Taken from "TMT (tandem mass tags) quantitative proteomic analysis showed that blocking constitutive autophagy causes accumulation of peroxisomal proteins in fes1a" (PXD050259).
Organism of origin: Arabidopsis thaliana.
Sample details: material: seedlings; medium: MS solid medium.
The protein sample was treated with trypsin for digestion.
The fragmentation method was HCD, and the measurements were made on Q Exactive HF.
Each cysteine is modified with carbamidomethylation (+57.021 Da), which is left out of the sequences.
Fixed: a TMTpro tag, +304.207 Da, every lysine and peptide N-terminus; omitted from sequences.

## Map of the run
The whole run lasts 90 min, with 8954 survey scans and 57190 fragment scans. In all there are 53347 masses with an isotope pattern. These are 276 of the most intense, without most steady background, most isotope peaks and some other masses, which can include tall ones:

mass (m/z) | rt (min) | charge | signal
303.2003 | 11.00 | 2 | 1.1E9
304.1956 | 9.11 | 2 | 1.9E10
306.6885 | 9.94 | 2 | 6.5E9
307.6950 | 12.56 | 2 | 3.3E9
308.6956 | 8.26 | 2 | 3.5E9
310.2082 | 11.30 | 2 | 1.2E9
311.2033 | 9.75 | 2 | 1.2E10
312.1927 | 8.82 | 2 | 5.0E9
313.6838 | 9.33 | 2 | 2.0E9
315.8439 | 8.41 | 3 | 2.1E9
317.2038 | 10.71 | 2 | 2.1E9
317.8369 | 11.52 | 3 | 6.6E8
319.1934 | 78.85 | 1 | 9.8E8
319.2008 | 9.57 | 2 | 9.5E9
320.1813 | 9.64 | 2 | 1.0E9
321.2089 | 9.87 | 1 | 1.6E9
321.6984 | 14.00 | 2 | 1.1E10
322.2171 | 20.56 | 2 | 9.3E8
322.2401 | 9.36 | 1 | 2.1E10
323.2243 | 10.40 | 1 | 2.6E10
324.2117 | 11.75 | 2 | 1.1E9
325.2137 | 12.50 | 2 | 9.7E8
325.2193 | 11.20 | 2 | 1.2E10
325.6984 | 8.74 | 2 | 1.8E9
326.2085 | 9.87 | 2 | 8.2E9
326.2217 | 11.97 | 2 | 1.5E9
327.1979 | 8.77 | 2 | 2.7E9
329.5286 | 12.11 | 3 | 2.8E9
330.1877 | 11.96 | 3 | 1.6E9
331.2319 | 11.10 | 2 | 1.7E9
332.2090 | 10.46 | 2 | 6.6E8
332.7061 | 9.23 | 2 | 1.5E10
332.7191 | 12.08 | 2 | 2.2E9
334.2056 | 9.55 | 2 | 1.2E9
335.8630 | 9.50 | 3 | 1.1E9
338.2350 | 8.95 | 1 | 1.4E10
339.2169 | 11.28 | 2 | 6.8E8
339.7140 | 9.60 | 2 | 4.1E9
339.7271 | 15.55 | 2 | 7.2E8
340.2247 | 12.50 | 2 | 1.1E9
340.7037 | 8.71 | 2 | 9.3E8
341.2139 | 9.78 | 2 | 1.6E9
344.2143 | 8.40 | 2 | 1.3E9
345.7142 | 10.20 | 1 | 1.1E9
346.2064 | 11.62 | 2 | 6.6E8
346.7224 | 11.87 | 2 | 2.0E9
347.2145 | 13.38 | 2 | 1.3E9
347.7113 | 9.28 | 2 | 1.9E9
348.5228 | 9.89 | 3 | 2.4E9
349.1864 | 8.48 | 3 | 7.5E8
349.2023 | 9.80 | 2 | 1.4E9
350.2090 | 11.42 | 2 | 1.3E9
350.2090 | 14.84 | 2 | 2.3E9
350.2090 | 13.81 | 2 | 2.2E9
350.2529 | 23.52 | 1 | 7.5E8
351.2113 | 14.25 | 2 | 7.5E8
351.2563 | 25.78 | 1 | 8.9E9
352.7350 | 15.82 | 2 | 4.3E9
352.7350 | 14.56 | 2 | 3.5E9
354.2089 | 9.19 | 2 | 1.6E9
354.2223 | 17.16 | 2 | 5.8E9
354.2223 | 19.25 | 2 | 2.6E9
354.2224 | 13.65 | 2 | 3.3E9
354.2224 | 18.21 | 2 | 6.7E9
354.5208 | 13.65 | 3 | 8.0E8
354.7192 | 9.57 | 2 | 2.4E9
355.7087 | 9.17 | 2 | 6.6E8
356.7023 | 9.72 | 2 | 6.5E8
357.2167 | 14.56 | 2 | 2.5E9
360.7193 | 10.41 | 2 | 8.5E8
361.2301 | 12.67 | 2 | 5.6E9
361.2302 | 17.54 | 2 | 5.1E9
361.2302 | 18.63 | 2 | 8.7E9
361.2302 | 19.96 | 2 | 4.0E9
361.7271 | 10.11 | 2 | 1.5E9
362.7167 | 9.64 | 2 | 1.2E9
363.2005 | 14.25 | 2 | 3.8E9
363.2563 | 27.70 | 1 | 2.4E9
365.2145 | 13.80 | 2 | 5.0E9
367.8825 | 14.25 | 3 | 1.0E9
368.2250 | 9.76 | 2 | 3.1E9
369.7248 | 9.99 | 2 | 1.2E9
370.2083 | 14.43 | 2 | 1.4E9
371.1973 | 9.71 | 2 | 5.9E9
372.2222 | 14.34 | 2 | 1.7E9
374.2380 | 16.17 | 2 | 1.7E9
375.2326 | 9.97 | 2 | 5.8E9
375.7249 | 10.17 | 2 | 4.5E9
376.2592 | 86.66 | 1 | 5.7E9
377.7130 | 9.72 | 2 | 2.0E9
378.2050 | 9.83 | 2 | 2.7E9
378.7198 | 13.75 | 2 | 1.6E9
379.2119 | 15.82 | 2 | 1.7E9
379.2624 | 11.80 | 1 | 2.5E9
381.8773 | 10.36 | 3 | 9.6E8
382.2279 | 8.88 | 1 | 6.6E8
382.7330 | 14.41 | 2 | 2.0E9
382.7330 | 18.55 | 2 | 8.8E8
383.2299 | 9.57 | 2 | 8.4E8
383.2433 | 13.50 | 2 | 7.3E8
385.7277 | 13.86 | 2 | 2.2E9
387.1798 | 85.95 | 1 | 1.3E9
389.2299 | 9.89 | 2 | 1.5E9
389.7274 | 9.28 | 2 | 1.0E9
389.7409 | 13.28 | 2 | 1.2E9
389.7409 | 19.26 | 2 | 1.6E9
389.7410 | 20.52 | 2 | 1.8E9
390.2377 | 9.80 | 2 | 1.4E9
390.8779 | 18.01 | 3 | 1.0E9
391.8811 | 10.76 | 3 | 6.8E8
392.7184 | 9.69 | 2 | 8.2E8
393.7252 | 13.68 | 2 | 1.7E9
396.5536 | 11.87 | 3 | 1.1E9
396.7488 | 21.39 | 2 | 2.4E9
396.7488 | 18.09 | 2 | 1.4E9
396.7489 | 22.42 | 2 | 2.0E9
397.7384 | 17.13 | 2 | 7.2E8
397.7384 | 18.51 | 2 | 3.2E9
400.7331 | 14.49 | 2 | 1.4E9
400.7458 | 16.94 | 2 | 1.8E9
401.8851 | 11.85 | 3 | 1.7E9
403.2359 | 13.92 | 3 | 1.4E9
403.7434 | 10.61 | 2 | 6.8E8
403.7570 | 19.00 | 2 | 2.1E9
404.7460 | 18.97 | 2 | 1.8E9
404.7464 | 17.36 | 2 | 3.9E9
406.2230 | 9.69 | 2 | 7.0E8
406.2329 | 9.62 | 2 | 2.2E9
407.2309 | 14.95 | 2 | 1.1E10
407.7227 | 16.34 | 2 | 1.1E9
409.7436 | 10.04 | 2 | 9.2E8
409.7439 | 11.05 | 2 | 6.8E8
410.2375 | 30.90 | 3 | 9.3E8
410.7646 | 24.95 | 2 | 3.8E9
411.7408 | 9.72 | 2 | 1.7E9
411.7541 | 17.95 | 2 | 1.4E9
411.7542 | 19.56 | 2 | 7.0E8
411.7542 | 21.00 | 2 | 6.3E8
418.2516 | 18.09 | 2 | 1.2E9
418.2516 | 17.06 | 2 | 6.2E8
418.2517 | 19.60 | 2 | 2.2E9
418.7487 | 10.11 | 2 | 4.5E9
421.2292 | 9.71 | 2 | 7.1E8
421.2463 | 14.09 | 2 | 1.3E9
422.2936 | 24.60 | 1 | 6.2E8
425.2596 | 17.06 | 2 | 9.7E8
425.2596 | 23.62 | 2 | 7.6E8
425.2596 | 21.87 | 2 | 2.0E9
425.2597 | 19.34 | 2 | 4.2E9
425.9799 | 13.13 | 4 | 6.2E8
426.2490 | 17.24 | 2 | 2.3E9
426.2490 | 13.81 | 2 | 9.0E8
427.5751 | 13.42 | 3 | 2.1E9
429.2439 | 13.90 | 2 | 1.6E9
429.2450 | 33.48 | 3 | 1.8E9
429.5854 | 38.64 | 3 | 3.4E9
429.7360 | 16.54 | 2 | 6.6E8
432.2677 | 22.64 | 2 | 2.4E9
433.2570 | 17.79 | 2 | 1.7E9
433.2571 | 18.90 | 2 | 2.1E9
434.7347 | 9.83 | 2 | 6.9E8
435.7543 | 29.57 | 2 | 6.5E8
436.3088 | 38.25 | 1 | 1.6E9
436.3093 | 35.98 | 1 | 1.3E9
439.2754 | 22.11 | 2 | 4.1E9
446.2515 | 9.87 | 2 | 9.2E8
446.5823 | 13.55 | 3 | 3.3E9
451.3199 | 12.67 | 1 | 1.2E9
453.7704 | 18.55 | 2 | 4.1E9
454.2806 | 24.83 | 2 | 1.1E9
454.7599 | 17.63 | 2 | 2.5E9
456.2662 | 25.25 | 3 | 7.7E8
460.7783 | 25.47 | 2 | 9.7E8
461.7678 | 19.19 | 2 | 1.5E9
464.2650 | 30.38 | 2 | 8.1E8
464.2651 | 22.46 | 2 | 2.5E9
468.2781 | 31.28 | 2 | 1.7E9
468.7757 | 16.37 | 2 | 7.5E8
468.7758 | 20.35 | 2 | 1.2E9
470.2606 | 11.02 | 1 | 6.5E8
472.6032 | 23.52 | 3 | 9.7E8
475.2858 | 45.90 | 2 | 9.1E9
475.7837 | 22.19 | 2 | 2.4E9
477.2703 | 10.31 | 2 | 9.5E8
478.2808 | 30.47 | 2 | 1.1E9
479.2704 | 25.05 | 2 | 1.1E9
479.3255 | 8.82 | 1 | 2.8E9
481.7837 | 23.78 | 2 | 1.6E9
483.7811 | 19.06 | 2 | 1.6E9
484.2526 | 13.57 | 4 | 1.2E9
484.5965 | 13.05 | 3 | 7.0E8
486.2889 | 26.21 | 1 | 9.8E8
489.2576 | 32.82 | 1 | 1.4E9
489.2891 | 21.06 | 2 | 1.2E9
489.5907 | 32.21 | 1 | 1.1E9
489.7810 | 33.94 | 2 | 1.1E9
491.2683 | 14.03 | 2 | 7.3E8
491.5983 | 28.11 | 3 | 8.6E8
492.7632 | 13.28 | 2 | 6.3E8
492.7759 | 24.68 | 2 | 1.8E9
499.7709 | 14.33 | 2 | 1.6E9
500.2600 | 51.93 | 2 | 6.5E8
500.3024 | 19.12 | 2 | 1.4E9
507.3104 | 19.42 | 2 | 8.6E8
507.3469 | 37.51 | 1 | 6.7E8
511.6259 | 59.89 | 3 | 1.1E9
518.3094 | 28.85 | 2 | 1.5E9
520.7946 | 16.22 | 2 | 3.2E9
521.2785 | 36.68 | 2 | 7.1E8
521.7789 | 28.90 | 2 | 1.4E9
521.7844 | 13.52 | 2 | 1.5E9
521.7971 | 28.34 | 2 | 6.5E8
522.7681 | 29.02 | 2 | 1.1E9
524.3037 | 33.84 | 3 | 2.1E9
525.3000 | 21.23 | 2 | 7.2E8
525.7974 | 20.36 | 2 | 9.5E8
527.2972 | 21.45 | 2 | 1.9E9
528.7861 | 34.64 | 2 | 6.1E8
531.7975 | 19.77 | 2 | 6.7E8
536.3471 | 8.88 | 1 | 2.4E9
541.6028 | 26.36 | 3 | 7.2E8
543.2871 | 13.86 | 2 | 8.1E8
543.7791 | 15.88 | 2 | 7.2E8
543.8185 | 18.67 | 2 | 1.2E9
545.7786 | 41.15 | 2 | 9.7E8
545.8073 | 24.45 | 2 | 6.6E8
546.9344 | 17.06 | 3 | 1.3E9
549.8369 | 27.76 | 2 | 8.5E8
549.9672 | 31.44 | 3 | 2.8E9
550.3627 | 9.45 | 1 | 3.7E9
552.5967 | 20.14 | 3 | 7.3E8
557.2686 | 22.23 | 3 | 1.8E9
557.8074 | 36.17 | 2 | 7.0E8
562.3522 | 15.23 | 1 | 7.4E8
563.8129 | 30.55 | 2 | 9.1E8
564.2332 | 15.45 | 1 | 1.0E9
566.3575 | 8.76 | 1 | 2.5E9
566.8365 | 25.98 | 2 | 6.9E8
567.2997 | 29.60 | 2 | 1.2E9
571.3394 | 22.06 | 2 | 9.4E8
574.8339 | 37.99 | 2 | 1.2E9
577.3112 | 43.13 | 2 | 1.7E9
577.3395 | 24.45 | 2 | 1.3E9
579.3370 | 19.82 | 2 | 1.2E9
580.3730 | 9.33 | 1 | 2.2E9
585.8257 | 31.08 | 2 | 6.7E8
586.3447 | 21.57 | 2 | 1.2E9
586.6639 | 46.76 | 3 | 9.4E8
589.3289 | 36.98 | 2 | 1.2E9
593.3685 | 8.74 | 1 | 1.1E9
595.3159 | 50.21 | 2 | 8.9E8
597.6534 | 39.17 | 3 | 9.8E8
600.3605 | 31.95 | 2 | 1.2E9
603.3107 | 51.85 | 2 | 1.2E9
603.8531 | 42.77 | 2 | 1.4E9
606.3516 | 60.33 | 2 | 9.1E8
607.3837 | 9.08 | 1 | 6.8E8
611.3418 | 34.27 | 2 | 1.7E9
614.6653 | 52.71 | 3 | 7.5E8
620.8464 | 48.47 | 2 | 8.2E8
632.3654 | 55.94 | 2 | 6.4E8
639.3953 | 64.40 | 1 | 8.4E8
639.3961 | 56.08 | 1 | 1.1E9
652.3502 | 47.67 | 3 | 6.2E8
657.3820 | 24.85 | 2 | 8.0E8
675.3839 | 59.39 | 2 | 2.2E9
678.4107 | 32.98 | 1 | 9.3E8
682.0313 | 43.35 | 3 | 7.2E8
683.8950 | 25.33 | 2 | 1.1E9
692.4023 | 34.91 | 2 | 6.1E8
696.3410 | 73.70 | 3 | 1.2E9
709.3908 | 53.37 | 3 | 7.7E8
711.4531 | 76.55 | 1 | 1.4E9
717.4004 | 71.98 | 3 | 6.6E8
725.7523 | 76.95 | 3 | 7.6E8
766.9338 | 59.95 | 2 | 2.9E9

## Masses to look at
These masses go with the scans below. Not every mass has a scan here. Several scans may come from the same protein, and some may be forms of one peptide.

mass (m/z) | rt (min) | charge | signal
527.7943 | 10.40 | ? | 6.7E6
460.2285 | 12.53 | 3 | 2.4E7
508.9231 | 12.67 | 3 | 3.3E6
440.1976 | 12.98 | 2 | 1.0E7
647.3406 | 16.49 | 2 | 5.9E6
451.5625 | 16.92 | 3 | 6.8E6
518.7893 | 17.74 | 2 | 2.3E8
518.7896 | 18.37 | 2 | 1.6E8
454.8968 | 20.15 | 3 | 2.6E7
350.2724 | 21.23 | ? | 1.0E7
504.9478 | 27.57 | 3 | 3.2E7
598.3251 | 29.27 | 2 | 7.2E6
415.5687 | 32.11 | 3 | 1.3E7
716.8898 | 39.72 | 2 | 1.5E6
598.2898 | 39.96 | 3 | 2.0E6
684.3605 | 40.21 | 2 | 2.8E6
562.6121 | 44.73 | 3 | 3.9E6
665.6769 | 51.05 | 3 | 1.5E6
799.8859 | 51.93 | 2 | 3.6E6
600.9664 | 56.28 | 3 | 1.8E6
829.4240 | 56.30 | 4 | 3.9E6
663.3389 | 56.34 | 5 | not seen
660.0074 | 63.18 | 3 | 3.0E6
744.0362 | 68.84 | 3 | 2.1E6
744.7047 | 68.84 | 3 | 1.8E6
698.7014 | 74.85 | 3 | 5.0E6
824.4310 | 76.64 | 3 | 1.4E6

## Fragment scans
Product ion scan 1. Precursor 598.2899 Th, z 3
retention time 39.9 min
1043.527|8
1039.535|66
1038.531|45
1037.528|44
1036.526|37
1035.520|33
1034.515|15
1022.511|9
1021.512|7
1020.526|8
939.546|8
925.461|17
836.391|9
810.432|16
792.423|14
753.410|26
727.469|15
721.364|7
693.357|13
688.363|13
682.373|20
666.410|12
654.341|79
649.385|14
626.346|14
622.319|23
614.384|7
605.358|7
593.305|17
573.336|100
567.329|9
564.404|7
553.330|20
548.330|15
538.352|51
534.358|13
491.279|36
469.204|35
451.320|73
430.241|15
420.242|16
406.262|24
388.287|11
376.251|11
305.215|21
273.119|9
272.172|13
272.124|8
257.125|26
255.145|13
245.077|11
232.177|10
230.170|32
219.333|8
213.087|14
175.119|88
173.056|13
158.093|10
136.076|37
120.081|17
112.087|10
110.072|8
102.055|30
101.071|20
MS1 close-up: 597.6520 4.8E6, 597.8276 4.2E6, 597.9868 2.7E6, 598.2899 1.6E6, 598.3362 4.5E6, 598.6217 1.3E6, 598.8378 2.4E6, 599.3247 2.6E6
What each peak is:
175.119	y1 +R
272.172	y2 +P
430.241	y4 +GT
593.305	y5 +Y
721.364	y6 +Q
836.391	y7 +D
406.262	b1 +T
553.330	b2 +F
682.373	b3 +E
810.432	b4 +Q
158.093	y1-NH3
255.145	y2-NH3
792.423	b4-H2O
101.071	Q immonium
102.055	E immonium
112.087	R-NH3 immonium
120.081	F immonium
136.076	Y immonium
305.215	intact tag
Ranked matches:
1. TFEQM(+15.99)DQYGTPR (99%)
From: Small ribosomal subunit protein mL103 (rPPR7) (At4g36680, Q9M065)
Further peaks fit a co-eluting peptide: DAYVGDEAQSK, charge 3, m/z 597.65; its peaks: y1 451.320, b2 491.279, y2 538.352, b3 654.341, y3 666.410, b4 753.410, b6 925.461

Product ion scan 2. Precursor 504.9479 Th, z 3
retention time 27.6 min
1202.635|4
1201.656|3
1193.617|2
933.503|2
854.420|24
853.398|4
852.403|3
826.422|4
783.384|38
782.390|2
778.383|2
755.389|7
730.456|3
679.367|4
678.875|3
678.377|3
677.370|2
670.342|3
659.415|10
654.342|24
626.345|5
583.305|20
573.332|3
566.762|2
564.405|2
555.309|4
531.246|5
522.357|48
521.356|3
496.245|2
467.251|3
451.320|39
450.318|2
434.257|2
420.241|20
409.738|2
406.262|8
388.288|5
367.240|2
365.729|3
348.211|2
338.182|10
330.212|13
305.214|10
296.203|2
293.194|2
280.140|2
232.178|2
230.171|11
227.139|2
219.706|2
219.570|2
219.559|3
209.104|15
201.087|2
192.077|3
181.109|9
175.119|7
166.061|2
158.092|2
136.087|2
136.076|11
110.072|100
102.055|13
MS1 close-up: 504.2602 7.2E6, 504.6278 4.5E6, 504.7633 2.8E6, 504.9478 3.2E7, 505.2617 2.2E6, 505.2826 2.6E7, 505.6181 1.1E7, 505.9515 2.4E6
What each peak is:
451.320	y1 +K
522.357	y2 +A
659.415	y3 +H
330.212	y3²⁺
730.456	y4 +A
365.729	y4²⁺
420.241	b1 +D
583.305	b2 +Y
654.342	b3 +A
783.384	b4 +E
854.420	b5 +A
496.245	b6²⁺ +H
555.309	a2
626.345	a3
755.389	a4
826.422	a5
181.109	int(AH-CO)
201.087	int(AE)
209.104	int(AH)
280.140	int(AHA)
102.055	E immonium
110.072	H immonium
136.076	Y immonium
305.214	intact tag
Ranked matches:
1. DYAEAHAK (99%)
From: L-ascorbate peroxidase T, chloroplastic (APXT, Q42593)

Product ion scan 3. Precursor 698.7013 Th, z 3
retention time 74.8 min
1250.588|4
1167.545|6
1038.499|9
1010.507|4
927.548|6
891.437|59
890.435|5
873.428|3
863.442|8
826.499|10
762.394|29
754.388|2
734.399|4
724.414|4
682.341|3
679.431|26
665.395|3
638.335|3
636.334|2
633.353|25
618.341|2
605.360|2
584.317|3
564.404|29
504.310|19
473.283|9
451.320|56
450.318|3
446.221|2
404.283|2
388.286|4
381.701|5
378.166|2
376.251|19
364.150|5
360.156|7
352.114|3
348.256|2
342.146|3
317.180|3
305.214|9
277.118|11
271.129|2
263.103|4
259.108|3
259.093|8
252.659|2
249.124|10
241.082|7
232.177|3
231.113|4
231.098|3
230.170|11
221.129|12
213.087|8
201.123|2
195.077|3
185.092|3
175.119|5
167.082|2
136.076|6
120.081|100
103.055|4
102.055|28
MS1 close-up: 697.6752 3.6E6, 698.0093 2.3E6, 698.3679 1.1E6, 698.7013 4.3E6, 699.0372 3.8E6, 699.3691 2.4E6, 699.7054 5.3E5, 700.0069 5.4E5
What each peak is:
451.320	y1 +K
564.404	y2 +L
679.431	y3 +D
826.499	y4 +F
927.548	y5 +T
376.251	b1 +A
504.310	b2 +Q
633.353	b3 +E
762.394	b4 +E
891.437	b5 +E
1038.499	b6 +F
1167.545	b7 +E
873.428	b5-H2O
1250.588	b8-H2O
348.256	a1
605.360	a3
734.399	a4
863.442	a5
1010.507	a6
213.087	int(ET-H2O)
221.129	int(TF-CO)
231.098	int(ET)
231.113	int(TF-H2O)
241.082	int(EE-H2O)
249.124	int(TF)
259.093	int(EE)
259.108	int(EF-H2O)
263.103	int(FD)
277.118	int(EF)
360.156	int(FET-H2O)
364.150	int(TFD)
378.166	int(FET)
102.055	E immonium
120.081	F immonium
305.214	intact tag
Ranked matches:
1. AQEEEFETFDLK (99%)
From: Protein kinase domain-containing protein (AN1_LOCUS6378, A0A654EQ67)

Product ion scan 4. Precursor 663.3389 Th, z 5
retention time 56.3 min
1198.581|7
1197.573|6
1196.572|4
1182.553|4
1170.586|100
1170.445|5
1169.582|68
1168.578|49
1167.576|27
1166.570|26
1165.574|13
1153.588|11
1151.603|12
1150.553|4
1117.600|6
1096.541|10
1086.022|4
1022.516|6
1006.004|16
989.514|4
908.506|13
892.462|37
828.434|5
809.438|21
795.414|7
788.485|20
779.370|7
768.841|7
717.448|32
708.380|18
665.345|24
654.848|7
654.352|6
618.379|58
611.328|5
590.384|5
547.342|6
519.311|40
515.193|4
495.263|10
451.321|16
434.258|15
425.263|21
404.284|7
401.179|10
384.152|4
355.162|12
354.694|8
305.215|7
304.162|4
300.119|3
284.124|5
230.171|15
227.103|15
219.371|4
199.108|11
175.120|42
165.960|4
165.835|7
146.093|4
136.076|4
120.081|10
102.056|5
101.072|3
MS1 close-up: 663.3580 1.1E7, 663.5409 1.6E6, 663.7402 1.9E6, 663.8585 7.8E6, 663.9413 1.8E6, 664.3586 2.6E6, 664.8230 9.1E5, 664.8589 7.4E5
What each peak is:
175.120	y1 +R
425.263	y3 +HL
611.328	y5 +AD
708.380	y6 +P
354.694	y6²⁺
795.414	y7 +S
892.462	y8 +P
989.514	y9 +P
495.263	y9²⁺
828.434	y16²⁺
1006.004	y19²⁺ +PEE
1086.022	y20²⁺ +C
404.284	b1 +V
519.311	b2 +D
618.379	b3 +V
717.448	b4 +V
788.485	b5 +A
590.384	a3
284.124	int(PDA)
355.162	int(PEQ)
515.193	int(PEQC)
101.072	Q immonium
102.056	E immonium
305.215	intact tag
Ranked matches:
1. VDVVAPEQCPEEGRLPDAGPPSPADHLR (99%)
From: L-ascorbate peroxidase T, chloroplastic (APXT, Q42593)

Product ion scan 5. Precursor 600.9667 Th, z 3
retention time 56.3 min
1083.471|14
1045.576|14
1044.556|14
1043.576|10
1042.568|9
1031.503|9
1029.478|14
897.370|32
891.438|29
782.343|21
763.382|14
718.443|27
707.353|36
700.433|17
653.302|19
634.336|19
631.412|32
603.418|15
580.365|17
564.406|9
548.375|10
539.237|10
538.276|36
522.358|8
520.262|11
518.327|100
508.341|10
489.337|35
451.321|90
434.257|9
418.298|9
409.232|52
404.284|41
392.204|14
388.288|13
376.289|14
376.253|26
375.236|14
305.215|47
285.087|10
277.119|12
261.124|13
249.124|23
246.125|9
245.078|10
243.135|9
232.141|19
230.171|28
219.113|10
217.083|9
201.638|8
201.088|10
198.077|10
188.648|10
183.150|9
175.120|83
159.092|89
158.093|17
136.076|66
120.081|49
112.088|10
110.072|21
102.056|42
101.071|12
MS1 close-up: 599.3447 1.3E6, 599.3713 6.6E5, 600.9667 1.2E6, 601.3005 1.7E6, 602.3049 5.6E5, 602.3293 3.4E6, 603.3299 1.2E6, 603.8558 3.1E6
What each peak is:
175.120	y1 +R
409.232	y3 +PH
538.276	y4 +E
653.302	y5 +D
782.343	y6 +E
897.370	y7 +D
404.284	b1 +V
518.327	b2 +N
631.412	b3 +L
718.443	b4 +S
158.093	y1-NH3
392.204	y3-NH3
520.262	y4-H2O
700.433	b4-H2O
376.289	a1
603.418	a3
217.083	int(DE-CO)
245.078	int(DE)
102.056	E immonium
110.072	H immonium
112.088	R-NH3 immonium
159.092	W immonium
305.215	intact tag
Ranked matches:
1. VNLSWDEDEPHR (99%)
From: Pre-rRNA-processing ESF1-like protein (At3g01160, Q9MAC6)

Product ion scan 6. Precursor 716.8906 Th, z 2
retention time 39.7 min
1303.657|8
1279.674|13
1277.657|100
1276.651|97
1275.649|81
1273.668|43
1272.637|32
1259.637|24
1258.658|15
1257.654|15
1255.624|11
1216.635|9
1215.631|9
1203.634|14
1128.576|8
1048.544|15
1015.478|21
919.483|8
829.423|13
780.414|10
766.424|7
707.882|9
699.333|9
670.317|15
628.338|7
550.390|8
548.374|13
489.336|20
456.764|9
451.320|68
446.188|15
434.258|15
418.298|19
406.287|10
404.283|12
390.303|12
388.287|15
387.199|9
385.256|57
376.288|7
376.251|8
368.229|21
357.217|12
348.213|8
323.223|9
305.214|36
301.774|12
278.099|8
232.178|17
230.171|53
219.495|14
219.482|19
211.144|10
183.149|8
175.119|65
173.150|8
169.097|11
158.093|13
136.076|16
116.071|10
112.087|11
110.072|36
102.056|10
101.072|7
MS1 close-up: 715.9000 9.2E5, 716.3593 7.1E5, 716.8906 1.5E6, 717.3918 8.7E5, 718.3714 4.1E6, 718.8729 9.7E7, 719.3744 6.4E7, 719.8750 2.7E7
What each peak is:
175.119	y1 +R
385.256	y3 +PL
628.338	y5 +NE
829.423	y7 +NS
1015.478	y9 +GE
418.298	b1 +L
919.483	b6
1258.658	b9 +EPL
158.093	y1-NH3
368.229	y3-NH3
390.303	a1
707.882	prec-H2O²⁺
102.056	E immonium
112.087	R-NH3 immonium
305.214	intact tag
Ranked matches:
1. LGENSNEPLR (99%)
From: Putative 1-phosphatidylinositol-3-phosphate 5-kinase FAB1C (FAB1C, Q9SSJ8)

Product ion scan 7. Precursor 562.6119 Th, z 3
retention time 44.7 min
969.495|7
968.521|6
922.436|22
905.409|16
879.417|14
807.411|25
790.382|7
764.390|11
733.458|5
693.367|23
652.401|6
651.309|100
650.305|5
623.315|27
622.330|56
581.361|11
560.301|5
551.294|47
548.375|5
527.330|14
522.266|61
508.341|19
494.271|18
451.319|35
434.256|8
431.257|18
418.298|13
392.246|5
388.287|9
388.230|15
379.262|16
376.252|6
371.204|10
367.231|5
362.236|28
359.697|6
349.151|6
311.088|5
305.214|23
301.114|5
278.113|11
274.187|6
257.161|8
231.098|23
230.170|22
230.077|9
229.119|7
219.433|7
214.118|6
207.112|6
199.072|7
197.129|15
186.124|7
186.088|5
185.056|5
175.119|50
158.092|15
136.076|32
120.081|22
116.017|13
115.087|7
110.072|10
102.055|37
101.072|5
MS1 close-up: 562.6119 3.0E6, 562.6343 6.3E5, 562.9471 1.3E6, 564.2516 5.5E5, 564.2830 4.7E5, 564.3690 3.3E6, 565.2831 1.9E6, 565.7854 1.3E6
What each peak is:
175.119	y1 +R
274.187	y2 +V
388.230	y3 +N
551.294	y4 +Y
622.330	y5 +A
693.367	y6 +A
807.411	y7 +N
922.436	y8 +D
362.236	b1 +G
522.266	b2 +C
651.309	b3 +E
764.390	b4 +L
879.417	b5 +D
158.092	y1-NH3
257.161	y2-NH3
371.204	y3-NH3
790.382	y7-NH3
905.409	y8-NH3
494.271	a2
623.315	a3
186.088	int(NA)
186.124	int(NV-CO)
214.118	int(NV)
229.119	int(LD)
230.077	int(DN)
278.113	int(YN)
301.114	int(DNA)
349.151	int(AYN)
102.055	E immonium
136.076	Y immonium
305.214	intact tag
Ranked matches:
1. GCELDNAAYNVR (99%)
From: Small ribosomal subunit protein mL103 (rPPR7) (At4g36680, Q9M065)

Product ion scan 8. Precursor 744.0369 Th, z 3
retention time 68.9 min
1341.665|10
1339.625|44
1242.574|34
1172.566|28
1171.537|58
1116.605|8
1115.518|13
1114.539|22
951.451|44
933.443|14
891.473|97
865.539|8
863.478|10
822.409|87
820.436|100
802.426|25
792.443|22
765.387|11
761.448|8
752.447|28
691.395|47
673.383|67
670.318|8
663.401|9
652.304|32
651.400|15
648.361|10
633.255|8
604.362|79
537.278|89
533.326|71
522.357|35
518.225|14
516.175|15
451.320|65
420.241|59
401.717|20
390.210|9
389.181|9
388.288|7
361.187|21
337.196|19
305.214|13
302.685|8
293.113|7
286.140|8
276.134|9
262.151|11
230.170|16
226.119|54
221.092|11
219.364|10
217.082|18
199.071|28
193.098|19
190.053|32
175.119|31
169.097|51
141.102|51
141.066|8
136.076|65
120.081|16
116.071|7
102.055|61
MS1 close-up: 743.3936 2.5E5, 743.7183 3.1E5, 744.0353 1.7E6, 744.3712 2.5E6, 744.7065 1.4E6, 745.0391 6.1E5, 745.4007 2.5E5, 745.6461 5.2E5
What each peak is:
175.119	y1 +R
262.151	y2 +S
390.210	y3 +Q
537.278	y4 +F
652.304	y5 +D
765.387	y6 +L
822.409	y7 +G
951.451	y8 +E
1171.537	y10 +GY
1242.574	y11 +A
1339.625	y12 +P
670.318	y12²⁺
420.241	b1 +D
533.326	b2 +I
604.362	b3 +A
691.395	b4 +S
820.436	b5 +E
891.473	b6 +A
933.443	y8-H2O
673.383	b4-H2O
802.426	b5-H2O
663.401	a4
792.443	a5
863.478	a6
141.102	int(AP-CO)
169.097	int(AP)
193.098	int(GY-CO)
199.071	int(SE-H2O)
217.082	int(SE)
221.092	int(GY)
226.119	int(PAG)
276.134	int(FQ)
286.140	int(GLD)
293.113	int(YE)
389.181	int(PAGY)
518.225	int(PAGYE)
102.055	E immonium
120.081	F immonium
136.076	Y immonium
305.214	intact tag
Ranked matches:
1. DIASEAPAGYEGLDFQSR (99%)
From: Pre-rRNA-processing ESF1-like protein (At3g01160, Q9MAC6)

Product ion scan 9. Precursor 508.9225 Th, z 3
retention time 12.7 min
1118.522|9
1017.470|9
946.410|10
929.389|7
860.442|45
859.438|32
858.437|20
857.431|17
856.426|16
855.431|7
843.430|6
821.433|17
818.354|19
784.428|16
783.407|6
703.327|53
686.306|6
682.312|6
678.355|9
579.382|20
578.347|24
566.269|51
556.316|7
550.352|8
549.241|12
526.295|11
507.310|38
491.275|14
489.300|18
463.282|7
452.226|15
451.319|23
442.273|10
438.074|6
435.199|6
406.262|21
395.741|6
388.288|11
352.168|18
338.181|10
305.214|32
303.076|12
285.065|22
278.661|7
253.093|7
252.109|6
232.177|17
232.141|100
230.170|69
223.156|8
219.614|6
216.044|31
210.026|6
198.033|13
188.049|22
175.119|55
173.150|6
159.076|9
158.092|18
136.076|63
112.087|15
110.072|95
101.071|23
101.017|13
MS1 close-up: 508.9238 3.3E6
What each peak is:
175.119	y1 +R
338.181	y2 +Y
452.226	y3 +N
566.269	y4 +N
703.327	y5 +H
352.168	y5²⁺
818.354	y6 +D
946.410	y7 +Q
406.262	b1 +T
507.310	b2 +T
578.347	b3 +A
821.433	b5 +QD
158.092	y1-NH3
435.199	y3-NH3
549.241	y4-NH3
686.306	y5-NH3
929.389	y7-NH3
489.300	b2-H2O
550.352	a3
252.109	int(HN)
253.093	int(DH)
101.071	Q immonium
110.072	H immonium
112.087	R-NH3 immonium
136.076	Y immonium
305.214	intact tag
Ranked matches:
1. TTAQDHNNYR as its M+1 isotope (99%)
From: hypothetical protein (AT9943_LOCUS1679, A0A7G2DXE0)

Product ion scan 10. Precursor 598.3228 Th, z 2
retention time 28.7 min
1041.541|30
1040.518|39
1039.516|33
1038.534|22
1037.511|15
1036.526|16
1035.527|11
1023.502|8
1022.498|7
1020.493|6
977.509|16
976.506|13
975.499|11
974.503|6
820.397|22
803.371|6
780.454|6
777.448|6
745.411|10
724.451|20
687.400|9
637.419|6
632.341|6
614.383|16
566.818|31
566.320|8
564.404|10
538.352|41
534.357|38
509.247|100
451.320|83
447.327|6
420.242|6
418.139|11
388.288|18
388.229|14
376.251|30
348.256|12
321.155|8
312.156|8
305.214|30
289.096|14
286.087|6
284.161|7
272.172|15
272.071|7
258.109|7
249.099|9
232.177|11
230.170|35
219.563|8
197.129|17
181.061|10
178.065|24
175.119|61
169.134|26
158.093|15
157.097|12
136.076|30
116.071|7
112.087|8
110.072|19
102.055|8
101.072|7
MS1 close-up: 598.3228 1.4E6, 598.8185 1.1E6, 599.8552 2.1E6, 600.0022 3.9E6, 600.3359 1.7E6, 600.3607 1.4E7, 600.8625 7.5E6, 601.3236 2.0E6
What each peak is:
175.119	y1 +R
509.247	y4 +GNY
820.397	y7 +PVD
376.251	b1 +A
687.400	b4 +PVD
158.093	y1-NH3
321.155	y2-NH3
803.371	y7-NH3
348.256	a1
312.156	int(PVD)
112.087	R-NH3 immonium
136.076	Y immonium
305.214	intact tag
Ranked matches:
1. APVDGNYR (90%)
From: hypothetical protein (AT9943_LOCUS1679, A0A7G2DXE0)

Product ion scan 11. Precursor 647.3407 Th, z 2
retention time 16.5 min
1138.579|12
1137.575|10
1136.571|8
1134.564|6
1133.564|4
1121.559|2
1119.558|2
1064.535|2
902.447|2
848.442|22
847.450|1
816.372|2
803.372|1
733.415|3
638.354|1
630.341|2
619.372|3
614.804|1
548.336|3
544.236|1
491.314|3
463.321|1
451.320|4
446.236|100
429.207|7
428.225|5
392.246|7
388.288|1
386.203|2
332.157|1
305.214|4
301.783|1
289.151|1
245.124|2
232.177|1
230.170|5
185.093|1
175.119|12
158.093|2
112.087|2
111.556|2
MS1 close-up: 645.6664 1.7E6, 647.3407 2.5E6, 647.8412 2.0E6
What each peak is:
175.119	y1 +R
446.236	y4 +PSS
392.246	b1 +S
491.314	b2 +V
548.336	b3 +G
619.372	b4 +A
733.415	b5 +N
848.442	b6 +D
1119.558	b9 +PSS
158.093	y1-NH3
245.124	y2-NH3
332.157	y3-NH3
428.225	y4-H2O
429.207	y4-NH3
544.236	y5-NH3
463.321	a2
185.093	int(PS)
112.087	R-NH3 immonium
305.214	intact tag
Ranked matches:
1. SVGANDPSSR (99%)
From: hypothetical protein (AT9943_LOCUS1679, A0A7G2DXE0)

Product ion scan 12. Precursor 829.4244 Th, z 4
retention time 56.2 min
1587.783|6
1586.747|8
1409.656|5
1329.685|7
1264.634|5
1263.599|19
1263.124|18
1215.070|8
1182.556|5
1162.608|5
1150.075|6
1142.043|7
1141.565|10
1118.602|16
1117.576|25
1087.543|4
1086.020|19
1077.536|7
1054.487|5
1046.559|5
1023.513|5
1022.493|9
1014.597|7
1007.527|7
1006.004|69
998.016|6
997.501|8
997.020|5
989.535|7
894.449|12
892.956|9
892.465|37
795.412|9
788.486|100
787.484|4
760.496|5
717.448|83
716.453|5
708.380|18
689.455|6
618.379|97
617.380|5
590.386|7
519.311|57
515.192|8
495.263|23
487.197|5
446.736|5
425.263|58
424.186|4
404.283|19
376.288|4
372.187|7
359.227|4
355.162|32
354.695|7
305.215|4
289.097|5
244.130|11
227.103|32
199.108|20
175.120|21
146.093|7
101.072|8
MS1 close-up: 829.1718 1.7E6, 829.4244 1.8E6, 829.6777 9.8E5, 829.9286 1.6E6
What each peak is:
175.120	y1 +R
425.263	y3 +HL
708.380	y6 +PAD
354.695	y6²⁺
795.412	y7 +S
892.465	y8 +P
446.736	y8²⁺
495.263	y9²⁺ +P
1117.576	y11 +AG
892.956	y17²⁺
1006.004	y19²⁺ +PE
1086.020	y20²⁺ +C
404.283	b1 +V
519.311	b2 +D
618.379	b3 +V
717.448	b4 +V
788.486	b5 +A
997.501	y19-NH3²⁺
376.288	a1
590.386	a3
689.455	a4
760.496	a5
199.108	int(PE-CO)
227.103	int(PE)
289.097	int(QC)
355.162	int(PEQ)
515.192	int(PEQC)
101.072	Q immonium
305.215	intact tag
Ranked matches:
1. VDVVAPEQCPEEGRLPDAGPPSPADHLR as its M+2 isotope (95%)
From: L-ascorbate peroxidase T, chloroplastic (APXT, Q42593)

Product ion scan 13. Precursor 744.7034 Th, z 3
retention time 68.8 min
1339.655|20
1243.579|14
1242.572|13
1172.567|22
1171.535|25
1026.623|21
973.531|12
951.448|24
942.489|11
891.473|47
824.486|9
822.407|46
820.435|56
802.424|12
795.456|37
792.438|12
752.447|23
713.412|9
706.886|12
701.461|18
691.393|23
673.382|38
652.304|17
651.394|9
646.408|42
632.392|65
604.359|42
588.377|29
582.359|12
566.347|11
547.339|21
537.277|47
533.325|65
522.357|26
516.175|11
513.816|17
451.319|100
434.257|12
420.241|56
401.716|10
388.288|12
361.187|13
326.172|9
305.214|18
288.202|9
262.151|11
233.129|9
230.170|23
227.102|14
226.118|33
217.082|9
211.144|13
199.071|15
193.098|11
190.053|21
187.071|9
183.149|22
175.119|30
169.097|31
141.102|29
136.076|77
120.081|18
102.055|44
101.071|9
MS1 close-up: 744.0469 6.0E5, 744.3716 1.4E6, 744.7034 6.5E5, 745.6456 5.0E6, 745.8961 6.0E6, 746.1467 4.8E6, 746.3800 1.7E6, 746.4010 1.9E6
What each peak is:
175.119	y1 +R
262.151	y2 +S
537.277	y4 +FQ
652.304	y5 +D
822.407	y7 +GL
951.448	y8 +E
1171.535	y10 +GY
1242.572	y11 +A
420.241	b1 +D
533.325	b2 +I
604.359	b3 +A
691.393	b4 +S
820.435	b5 +E
891.473	b6 +A
673.382	b4-H2O
802.424	b5-H2O
792.438	a5
141.102	int(AP-CO)
169.097	int(AP)
187.071	int(EG)
199.071	int(SE-H2O)
217.082	int(SE)
226.118	int(PAG)
101.071	Q immonium
102.055	E immonium
120.081	F immonium
136.076	Y immonium
305.214	intact tag
1243.579	y11 13C
Ranked matches:
1. DIASEAPAGYEGLDFQSR as its M+2 isotope (99%)
From: Pre-rRNA-processing ESF1-like protein (At3g01160, Q9MAC6)

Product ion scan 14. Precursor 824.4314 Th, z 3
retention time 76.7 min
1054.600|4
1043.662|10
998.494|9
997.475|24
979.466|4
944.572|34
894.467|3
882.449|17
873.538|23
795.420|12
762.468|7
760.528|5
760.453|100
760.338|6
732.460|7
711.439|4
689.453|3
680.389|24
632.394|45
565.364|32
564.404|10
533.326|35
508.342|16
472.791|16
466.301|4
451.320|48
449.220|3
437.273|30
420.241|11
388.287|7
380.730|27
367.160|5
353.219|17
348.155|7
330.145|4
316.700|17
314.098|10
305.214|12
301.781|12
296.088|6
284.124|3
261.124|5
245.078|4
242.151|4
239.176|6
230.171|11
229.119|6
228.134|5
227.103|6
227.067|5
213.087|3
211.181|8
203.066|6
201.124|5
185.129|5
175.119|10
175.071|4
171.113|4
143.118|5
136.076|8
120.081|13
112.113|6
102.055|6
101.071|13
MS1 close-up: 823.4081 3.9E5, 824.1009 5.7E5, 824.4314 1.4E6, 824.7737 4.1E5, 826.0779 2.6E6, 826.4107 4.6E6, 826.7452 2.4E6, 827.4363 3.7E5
What each peak is:
451.320	y1 +K
508.342	y2 +G
565.364	y3 +G
680.389	y4 +D
795.420	y5 +D
882.449	y6 +S
997.475	y7 +D
420.241	b1 +D
533.326	b2 +L
632.394	b3 +V
760.453	b4 +Q
873.538	b5 +I
944.572	b6 +A
979.466	y7-H2O
732.460	a4
143.118	int(AV-CO)
171.113	int(AV)
175.071	int(DS-CO)
185.129	int(IA)
201.124	int(VE-CO)
203.066	int(DS)
227.067	int(ED-H2O)
228.134	int(VQ)
229.119	int(VE)
242.151	int(QI)
245.078	int(ED)
101.071	Q immonium
102.055	E immonium
305.214	intact tag
Ranked matches:
1. DLVQIAVEDSVDSDDGGK as its M+1 isotope (99%)
From: Uncharacterized protein At2g25800 (At2g25800, O82317)

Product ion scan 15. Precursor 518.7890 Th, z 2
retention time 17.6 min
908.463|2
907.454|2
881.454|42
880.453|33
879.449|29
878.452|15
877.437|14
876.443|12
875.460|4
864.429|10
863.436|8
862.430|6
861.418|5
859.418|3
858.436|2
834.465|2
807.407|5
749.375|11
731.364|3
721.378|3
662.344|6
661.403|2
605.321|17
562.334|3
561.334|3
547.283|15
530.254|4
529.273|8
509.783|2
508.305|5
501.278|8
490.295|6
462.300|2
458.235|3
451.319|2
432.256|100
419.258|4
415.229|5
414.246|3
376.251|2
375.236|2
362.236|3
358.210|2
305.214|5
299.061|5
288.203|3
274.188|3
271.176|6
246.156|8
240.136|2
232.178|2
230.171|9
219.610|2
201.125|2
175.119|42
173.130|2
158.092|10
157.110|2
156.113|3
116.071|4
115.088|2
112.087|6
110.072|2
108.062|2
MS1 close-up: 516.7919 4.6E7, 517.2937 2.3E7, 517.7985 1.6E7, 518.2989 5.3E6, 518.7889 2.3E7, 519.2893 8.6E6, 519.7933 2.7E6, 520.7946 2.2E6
What each peak is:
175.119	y1 +R
288.203	y2 +L
375.236	y3 +S
432.256	y4 +G
547.283	y5 +N(+0.98)
362.236	b1 +G
419.258	b2 +G
490.295	b3 +A
605.321	b4 +N(+0.98)
662.344	b5 +G
749.375	b6 +S
157.110	y1-H2O
158.092	y1-NH3
271.176	y2-NH3
358.210	y3-NH3
414.246	y4-H2O
415.229	y4-NH3
529.273	y5-H2O
530.254	y5-NH3
731.364	b6-H2O
462.300	a3
721.378	a6
509.783	prec-H2O²⁺
173.130	int(SL-CO)
201.125	int(SL)
112.087	R-NH3 immonium
305.214	intact tag
Ranked matches:
1. GGAN(+0.98)GSLR (60%)
2. GGAN(+0.98)GSIR (35%)
From: L-ascorbate peroxidase T, chloroplastic (APXT, Q42593) (or a close relative)

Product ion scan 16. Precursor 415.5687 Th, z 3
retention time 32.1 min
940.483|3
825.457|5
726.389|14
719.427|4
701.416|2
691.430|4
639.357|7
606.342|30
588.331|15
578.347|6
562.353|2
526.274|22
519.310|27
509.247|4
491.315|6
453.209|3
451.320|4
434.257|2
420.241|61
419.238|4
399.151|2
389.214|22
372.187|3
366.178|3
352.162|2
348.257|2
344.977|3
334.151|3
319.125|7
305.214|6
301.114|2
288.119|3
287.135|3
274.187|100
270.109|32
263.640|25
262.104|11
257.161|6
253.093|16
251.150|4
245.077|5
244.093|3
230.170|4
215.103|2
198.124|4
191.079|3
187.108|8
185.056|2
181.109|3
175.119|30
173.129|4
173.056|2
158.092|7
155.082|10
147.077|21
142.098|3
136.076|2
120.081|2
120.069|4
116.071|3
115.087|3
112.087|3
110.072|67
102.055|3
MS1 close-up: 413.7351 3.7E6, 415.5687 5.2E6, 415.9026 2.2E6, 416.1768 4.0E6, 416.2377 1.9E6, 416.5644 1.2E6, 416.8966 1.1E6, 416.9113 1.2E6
What each peak is:
175.119	y1 +R
274.187	y2 +V
389.214	y3 +D
526.274	y4 +H
263.640	y4²⁺
639.357	y5 +L
726.389	y6 +S
825.457	y7 +V
420.241	b1 +D
519.310	b2 +V
606.342	b3 +S
719.427	b4 +L
158.092	y1-NH3
257.161	y2-NH3
372.187	y3-NH3
509.247	y4-NH3
588.331	b3-H2O
701.416	b4-H2O
491.315	a2
578.347	a3
691.430	a4
187.108	int(VS)
215.103	int(DV)
251.150	int(LH)
253.093	int(HD)
352.162	int(HDV)
366.178	int(LHD)
453.209	int(SLHD)
110.072	H immonium
112.087	R-NH3 immonium
305.214	intact tag
Ranked matches:
1. DVSLHDVR (99%)
From: Proline-tRNA ligase (DUF1680) (At5g12960, Q84W43)

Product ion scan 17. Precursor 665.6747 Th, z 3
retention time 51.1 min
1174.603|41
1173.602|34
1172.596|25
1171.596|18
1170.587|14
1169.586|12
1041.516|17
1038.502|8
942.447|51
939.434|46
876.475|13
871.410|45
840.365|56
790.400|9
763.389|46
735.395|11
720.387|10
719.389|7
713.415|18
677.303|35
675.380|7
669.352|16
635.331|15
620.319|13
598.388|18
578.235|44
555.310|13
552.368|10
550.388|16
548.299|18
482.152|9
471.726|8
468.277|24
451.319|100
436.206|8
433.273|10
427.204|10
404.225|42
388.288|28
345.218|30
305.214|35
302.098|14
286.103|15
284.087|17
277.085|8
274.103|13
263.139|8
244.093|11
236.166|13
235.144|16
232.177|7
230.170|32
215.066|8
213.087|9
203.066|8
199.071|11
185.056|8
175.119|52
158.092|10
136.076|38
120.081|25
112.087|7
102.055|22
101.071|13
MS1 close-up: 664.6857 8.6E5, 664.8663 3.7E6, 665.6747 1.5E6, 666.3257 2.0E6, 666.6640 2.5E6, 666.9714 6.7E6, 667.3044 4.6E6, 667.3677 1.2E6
What each peak is:
451.319	y1 +K
598.388	y2 +F
713.415	y3 +D
433.273	b1 +Q
548.299	b2 +D
635.331	b3 +S
763.389	b4 +Q
876.475	b5 +I
735.395	a4
101.071	Q immonium
102.055	E immonium
120.081	F immonium
305.214	intact tag
Ranked matches:
1. QDSQIM(+15.99)EEDFK as its M+1 isotope (99%)
From: Uncharacterized protein At2g25800 (At2g25800, O82317)

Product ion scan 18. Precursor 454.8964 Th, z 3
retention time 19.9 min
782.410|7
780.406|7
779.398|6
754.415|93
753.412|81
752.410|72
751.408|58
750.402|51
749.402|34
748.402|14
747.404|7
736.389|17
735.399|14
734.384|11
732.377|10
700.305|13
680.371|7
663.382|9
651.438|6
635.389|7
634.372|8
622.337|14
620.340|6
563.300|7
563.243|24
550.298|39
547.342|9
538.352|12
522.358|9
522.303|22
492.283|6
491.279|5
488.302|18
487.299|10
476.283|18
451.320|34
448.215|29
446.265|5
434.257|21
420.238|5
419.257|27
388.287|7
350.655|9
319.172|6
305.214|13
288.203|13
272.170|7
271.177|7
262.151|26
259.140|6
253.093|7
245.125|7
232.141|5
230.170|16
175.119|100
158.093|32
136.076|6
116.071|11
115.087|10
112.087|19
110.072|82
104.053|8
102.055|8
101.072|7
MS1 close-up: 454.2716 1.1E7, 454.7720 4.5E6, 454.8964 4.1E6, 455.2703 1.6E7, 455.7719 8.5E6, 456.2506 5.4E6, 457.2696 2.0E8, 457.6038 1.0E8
What each peak is:
175.119	y1 +R
262.151	y2 +S
448.215	y4 +GE
563.243	y5 +D
700.305	y6 +H
350.655	y6²⁺
419.257	b2 +GG
550.298	b3 +M
663.382	b4 +I
158.093	y1-NH3
245.125	y2-NH3
522.303	a3
635.389	a4
102.055	E immonium
104.053	M immonium
110.072	H immonium
112.087	R-NH3 immonium
305.214	intact tag
Ranked matches:
1. GGMIHDGESR (99%)
From: Alcohol dehydrogenase class-P (ADH1, P06525)

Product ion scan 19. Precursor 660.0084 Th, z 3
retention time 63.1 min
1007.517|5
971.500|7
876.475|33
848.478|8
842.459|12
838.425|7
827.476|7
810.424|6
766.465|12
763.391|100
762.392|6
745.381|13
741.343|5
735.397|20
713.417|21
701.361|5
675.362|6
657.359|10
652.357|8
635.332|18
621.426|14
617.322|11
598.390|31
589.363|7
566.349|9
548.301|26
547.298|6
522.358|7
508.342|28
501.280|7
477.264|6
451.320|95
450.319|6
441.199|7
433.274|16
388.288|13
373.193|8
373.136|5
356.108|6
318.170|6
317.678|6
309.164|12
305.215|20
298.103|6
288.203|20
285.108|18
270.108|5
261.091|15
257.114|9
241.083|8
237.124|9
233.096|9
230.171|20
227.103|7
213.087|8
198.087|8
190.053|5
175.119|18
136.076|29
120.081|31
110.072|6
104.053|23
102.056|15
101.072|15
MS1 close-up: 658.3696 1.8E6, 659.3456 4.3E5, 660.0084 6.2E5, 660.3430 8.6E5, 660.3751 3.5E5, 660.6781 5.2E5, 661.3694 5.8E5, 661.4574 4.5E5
What each peak is:
451.320	y1 +K
598.390	y2 +F
713.417	y3 +D
842.459	y4 +E
971.500	y5 +E
433.274	b1 +Q
548.301	b2 +D
635.332	b3 +S
763.391	b4 +Q
876.475	b5 +I
1007.517	b6 +M
617.322	b3-H2O
745.381	b4-H2O
735.397	a4
848.478	a5
233.096	int(ME-CO)
261.091	int(ME)
373.193	int(QIM)
101.072	Q immonium
102.056	E immonium
104.053	M immonium
120.081	F immonium
305.215	intact tag
Ranked matches:
1. QDSQIMEEDFK (99%)
From: Uncharacterized protein At2g25800 (At2g25800, O82317)

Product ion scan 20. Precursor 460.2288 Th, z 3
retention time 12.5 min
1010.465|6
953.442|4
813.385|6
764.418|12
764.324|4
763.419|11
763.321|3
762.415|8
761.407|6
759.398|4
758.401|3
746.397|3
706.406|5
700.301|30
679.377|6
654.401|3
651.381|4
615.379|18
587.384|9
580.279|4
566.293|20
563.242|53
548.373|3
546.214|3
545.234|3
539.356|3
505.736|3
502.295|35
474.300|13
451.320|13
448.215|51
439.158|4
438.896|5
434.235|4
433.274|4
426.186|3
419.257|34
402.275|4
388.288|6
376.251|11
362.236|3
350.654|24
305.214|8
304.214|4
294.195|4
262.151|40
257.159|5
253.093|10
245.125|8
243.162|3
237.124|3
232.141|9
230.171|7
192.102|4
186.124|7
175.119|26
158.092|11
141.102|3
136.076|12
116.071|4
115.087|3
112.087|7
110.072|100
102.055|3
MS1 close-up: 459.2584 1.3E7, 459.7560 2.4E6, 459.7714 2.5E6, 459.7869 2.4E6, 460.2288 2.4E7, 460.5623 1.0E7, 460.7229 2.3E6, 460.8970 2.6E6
Compared with scan 18, the neutral mass is about 16.00 Da heavier. Recurring here: that scan's b2, y1, y2, y4, y5, y6 and y6²⁺. Moved by the same mass: scan 18's b3 to 566.293, b4 to 679.377.
What each peak is:
175.119	y1 +R
262.151	y2 +S
448.215	y4 +GE
563.242	y5 +D
700.301	y6 +H
350.654	y6²⁺
813.385	y7 +I
362.236	b1 +G
419.257	b2 +G
566.293	b3 +M(+15.99)
679.377	b4 +I
158.092	y1-NH3
245.125	y2-NH3
545.234	y5-H2O
546.214	y5-NH3
953.442	y9-CH4SO
502.295	b3-CH4SO
615.379	b4-CH4SO
651.381	a4
438.896	prec-CH4SO³⁺
253.093	int(HD)
439.158	int(HDGE)
102.055	E immonium
110.072	H immonium
112.087	R-NH3 immonium
305.214	intact tag
Ranked matches:
1. GGM(+15.99)IHDGESR (99%)
From: Alcohol dehydrogenase class-P (ADH1, P06525)

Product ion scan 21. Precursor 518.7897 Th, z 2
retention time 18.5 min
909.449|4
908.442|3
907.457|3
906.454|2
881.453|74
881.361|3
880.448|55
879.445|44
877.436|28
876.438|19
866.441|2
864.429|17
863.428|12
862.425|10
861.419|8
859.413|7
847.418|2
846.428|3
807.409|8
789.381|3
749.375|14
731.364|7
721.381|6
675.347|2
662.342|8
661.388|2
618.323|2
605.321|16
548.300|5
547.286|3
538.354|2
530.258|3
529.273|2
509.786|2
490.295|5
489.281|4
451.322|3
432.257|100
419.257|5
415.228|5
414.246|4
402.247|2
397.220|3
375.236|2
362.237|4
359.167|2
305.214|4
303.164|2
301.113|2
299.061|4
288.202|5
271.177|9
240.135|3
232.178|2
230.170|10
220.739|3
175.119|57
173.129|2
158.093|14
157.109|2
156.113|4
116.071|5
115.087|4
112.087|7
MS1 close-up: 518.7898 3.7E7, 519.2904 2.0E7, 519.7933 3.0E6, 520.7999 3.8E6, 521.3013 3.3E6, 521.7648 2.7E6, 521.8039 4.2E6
What each peak is:
175.119	y1 +R
288.202	y2 +L
375.236	y3 +S
432.257	y4 +G
547.286	y5 +N(+0.98)
618.323	y6 +A
675.347	y7 +G
362.237	b1 +G
419.257	b2 +G
490.295	b3 +A
605.321	b4 +N(+0.98)
662.342	b5 +G
749.375	b6 +S
157.109	y1-H2O
158.093	y1-NH3
271.177	y2-NH3
414.246	y4-H2O
415.228	y4-NH3
529.273	y5-H2O
530.258	y5-NH3
731.364	b6-H2O
721.381	a6
509.786	prec-H2O²⁺
301.113	int(GAN(+0.98)G)
112.087	R-NH3 immonium
305.214	intact tag
Ranked matches:
1. GGAN(+0.98)GSLR (60%)
2. GGAN(+0.98)GSIR (35%)
From: L-ascorbate peroxidase T, chloroplastic (APXT, Q42593) (or a close relative)

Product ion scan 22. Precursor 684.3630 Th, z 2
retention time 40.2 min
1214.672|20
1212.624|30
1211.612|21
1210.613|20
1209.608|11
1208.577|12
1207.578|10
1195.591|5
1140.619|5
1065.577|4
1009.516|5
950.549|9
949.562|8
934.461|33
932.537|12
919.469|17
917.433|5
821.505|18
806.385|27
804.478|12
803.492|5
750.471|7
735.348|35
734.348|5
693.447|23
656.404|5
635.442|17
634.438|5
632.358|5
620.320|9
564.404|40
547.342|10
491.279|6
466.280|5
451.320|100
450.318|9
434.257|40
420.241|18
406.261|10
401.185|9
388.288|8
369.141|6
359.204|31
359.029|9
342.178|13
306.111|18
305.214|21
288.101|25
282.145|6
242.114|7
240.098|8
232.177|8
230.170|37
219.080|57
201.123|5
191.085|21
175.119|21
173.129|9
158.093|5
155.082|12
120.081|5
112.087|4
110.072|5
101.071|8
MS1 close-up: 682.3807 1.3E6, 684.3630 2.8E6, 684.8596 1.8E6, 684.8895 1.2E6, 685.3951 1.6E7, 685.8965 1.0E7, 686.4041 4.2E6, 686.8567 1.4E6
What each peak is:
175.119	y1 +R
359.204	y3 +PS
934.461	y8
434.257	b1 +E
632.358	b3 +PT
1009.516	b6 +FTE
158.093	y1-NH3
342.178	y3-NH3
917.433	y8-NH3
406.261	a1
112.087	R-NH3 immonium
120.081	F immonium
305.214	intact tag
Ranked matches:
1. EPTFTEPSR (95%)
From: hypothetical protein (AT9943_LOCUS1679, A0A7G2DXE0)

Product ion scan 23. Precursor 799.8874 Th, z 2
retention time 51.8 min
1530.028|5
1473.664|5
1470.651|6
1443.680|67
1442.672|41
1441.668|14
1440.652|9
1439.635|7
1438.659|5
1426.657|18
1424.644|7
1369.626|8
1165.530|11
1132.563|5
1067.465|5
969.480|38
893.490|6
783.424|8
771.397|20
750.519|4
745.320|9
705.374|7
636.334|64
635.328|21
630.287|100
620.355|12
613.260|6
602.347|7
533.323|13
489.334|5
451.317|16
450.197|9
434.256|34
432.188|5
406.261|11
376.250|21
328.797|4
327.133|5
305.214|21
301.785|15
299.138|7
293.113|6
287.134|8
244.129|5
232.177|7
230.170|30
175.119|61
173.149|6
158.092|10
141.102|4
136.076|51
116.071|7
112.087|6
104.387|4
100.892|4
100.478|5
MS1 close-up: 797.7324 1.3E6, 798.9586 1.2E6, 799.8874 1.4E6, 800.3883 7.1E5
What each peak is:
175.119	y1 +R
630.287	y4 +YYE
745.320	y5 +D
1165.530	y9
434.256	b1 +E
533.323	b2 +V
620.355	b3 +S
783.424	b4 +Y
969.480	b6 +AD
1132.563	b7 +Y
1424.644	b9 +YE
158.092	y1-NH3
287.134	y2-NH3
450.197	y3-NH3
613.260	y4-NH3
602.347	b3-H2O
406.261	a1
293.113	int(YE)
299.138	int(YY-CO)
327.133	int(YY)
112.087	R-NH3 immonium
136.076	Y immonium
305.214	intact tag
Ranked matches:
1. EVSYADYYER (99%)
From: Proline-tRNA ligase (DUF1680) (At5g12960, Q84W43)

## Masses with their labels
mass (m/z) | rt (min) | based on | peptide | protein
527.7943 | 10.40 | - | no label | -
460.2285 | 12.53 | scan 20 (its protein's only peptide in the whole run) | GGM(+15.99)IHDGESR | ADH1 (rests on one peptide)
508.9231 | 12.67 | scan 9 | TTAQDHNNYR as its M+1 isotope | hypothetical protein (A0A7G2DXE0)
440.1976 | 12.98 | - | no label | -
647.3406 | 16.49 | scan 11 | SVGANDPSSR | hypothetical protein (A0A7G2DXE0)
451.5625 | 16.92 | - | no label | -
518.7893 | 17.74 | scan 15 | GGAN(+0.98)GSLR (I or L uncertain) | APXT (or a close relative)
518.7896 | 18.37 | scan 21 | GGAN(+0.98)GSLR (I or L uncertain) | APXT (or a close relative)
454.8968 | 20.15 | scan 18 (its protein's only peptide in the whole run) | GGMIHDGESR | ADH1 (rests on one peptide)
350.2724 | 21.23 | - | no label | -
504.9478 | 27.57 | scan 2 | DYAEAHAK | APXT
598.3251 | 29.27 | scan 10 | APVDGNYR | hypothetical protein (A0A7G2DXE0)
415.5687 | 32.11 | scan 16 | DVSLHDVR | Proline-tRNA ligase (DUF1680) (Q84W43)
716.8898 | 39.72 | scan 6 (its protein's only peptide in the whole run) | LGENSNEPLR | FAB1C (rests on one peptide)
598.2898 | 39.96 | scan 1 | TFEQM(+15.99)DQYGTPR | At4g36680
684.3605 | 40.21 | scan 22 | EPTFTEPSR | hypothetical protein (A0A7G2DXE0)
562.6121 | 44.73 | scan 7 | GCELDNAAYNVR | At4g36680
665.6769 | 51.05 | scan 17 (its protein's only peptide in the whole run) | QDSQIM(+15.99)EEDFK as its M+1 isotope | Uncharacterized protein At2g25800 (O82317) (rests on one peptide)
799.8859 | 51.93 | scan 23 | EVSYADYYER | Proline-tRNA ligase (DUF1680) (Q84W43)
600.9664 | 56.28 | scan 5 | VNLSWDEDEPHR | Pre-rRNA-processing ESF1-like protein (Q9MAC6)
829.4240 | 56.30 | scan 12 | VDVVAPEQCPEEGRLPDAGPPSPADHLR as its M+2 isotope | APXT
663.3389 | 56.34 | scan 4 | VDVVAPEQCPEEGRLPDAGPPSPADHLR | APXT
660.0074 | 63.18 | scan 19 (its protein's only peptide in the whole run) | QDSQIMEEDFK | Uncharacterized protein At2g25800 (O82317) (rests on one peptide)
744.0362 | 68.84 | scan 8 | DIASEAPAGYEGLDFQSR | Pre-rRNA-processing ESF1-like protein (Q9MAC6)
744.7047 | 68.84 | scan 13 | DIASEAPAGYEGLDFQSR as its M+2 isotope | Pre-rRNA-processing ESF1-like protein (Q9MAC6)
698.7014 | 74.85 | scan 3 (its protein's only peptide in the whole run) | AQEEEFETFDLK | Protein kinase domain-containing protein (A0A654EQ67) (rests on one peptide)
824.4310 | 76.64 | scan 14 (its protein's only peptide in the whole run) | DLVQIAVEDSVDSDDGGK as its M+1 isotope | Uncharacterized protein At2g25800 (O82317) (rests on one peptide)

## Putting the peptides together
- Scans 1 and 7: 2 peptides of Small ribosomal subunit protein mL103 (rPPR7) (At4g36680, Q9M065). These scans cover residues 124-135 and 239-250 of its 412 residues.
- Scans 2, 4, 12, 15 and 21: 3 peptides of L-ascorbate peroxidase T, chloroplastic (APXT, Q42593). These scans cover residues 128-135, 194-221 and 328-335 of its 426 residues. 1 of the peptides could also come from a close relative.
- Scans 5, 8 and 13: 2 peptides of Pre-rRNA-processing ESF1-like protein (At3g01160, Q9MAC6). These scans cover residues 342-359 and 366-377 of its 713 residues.
- Scans 9, 10, 11 and 22: 4 peptides of hypothetical protein (AT9943_LOCUS1679, A0A7G2DXE0). These scans cover residues 522-530 and 549-576 of its 605 residues.
- Scans 14, 17 and 19: 2 peptides of Uncharacterized protein At2g25800 (At2g25800, O82317). These scans cover residues 562-579 and 881-891 of its 993 residues.
- Scans 16 and 23: 2 peptides of Proline-tRNA ligase (DUF1680) (At5g12960, Q84W43). These scans cover residues 110-117 and 428-437 of its 865 residues.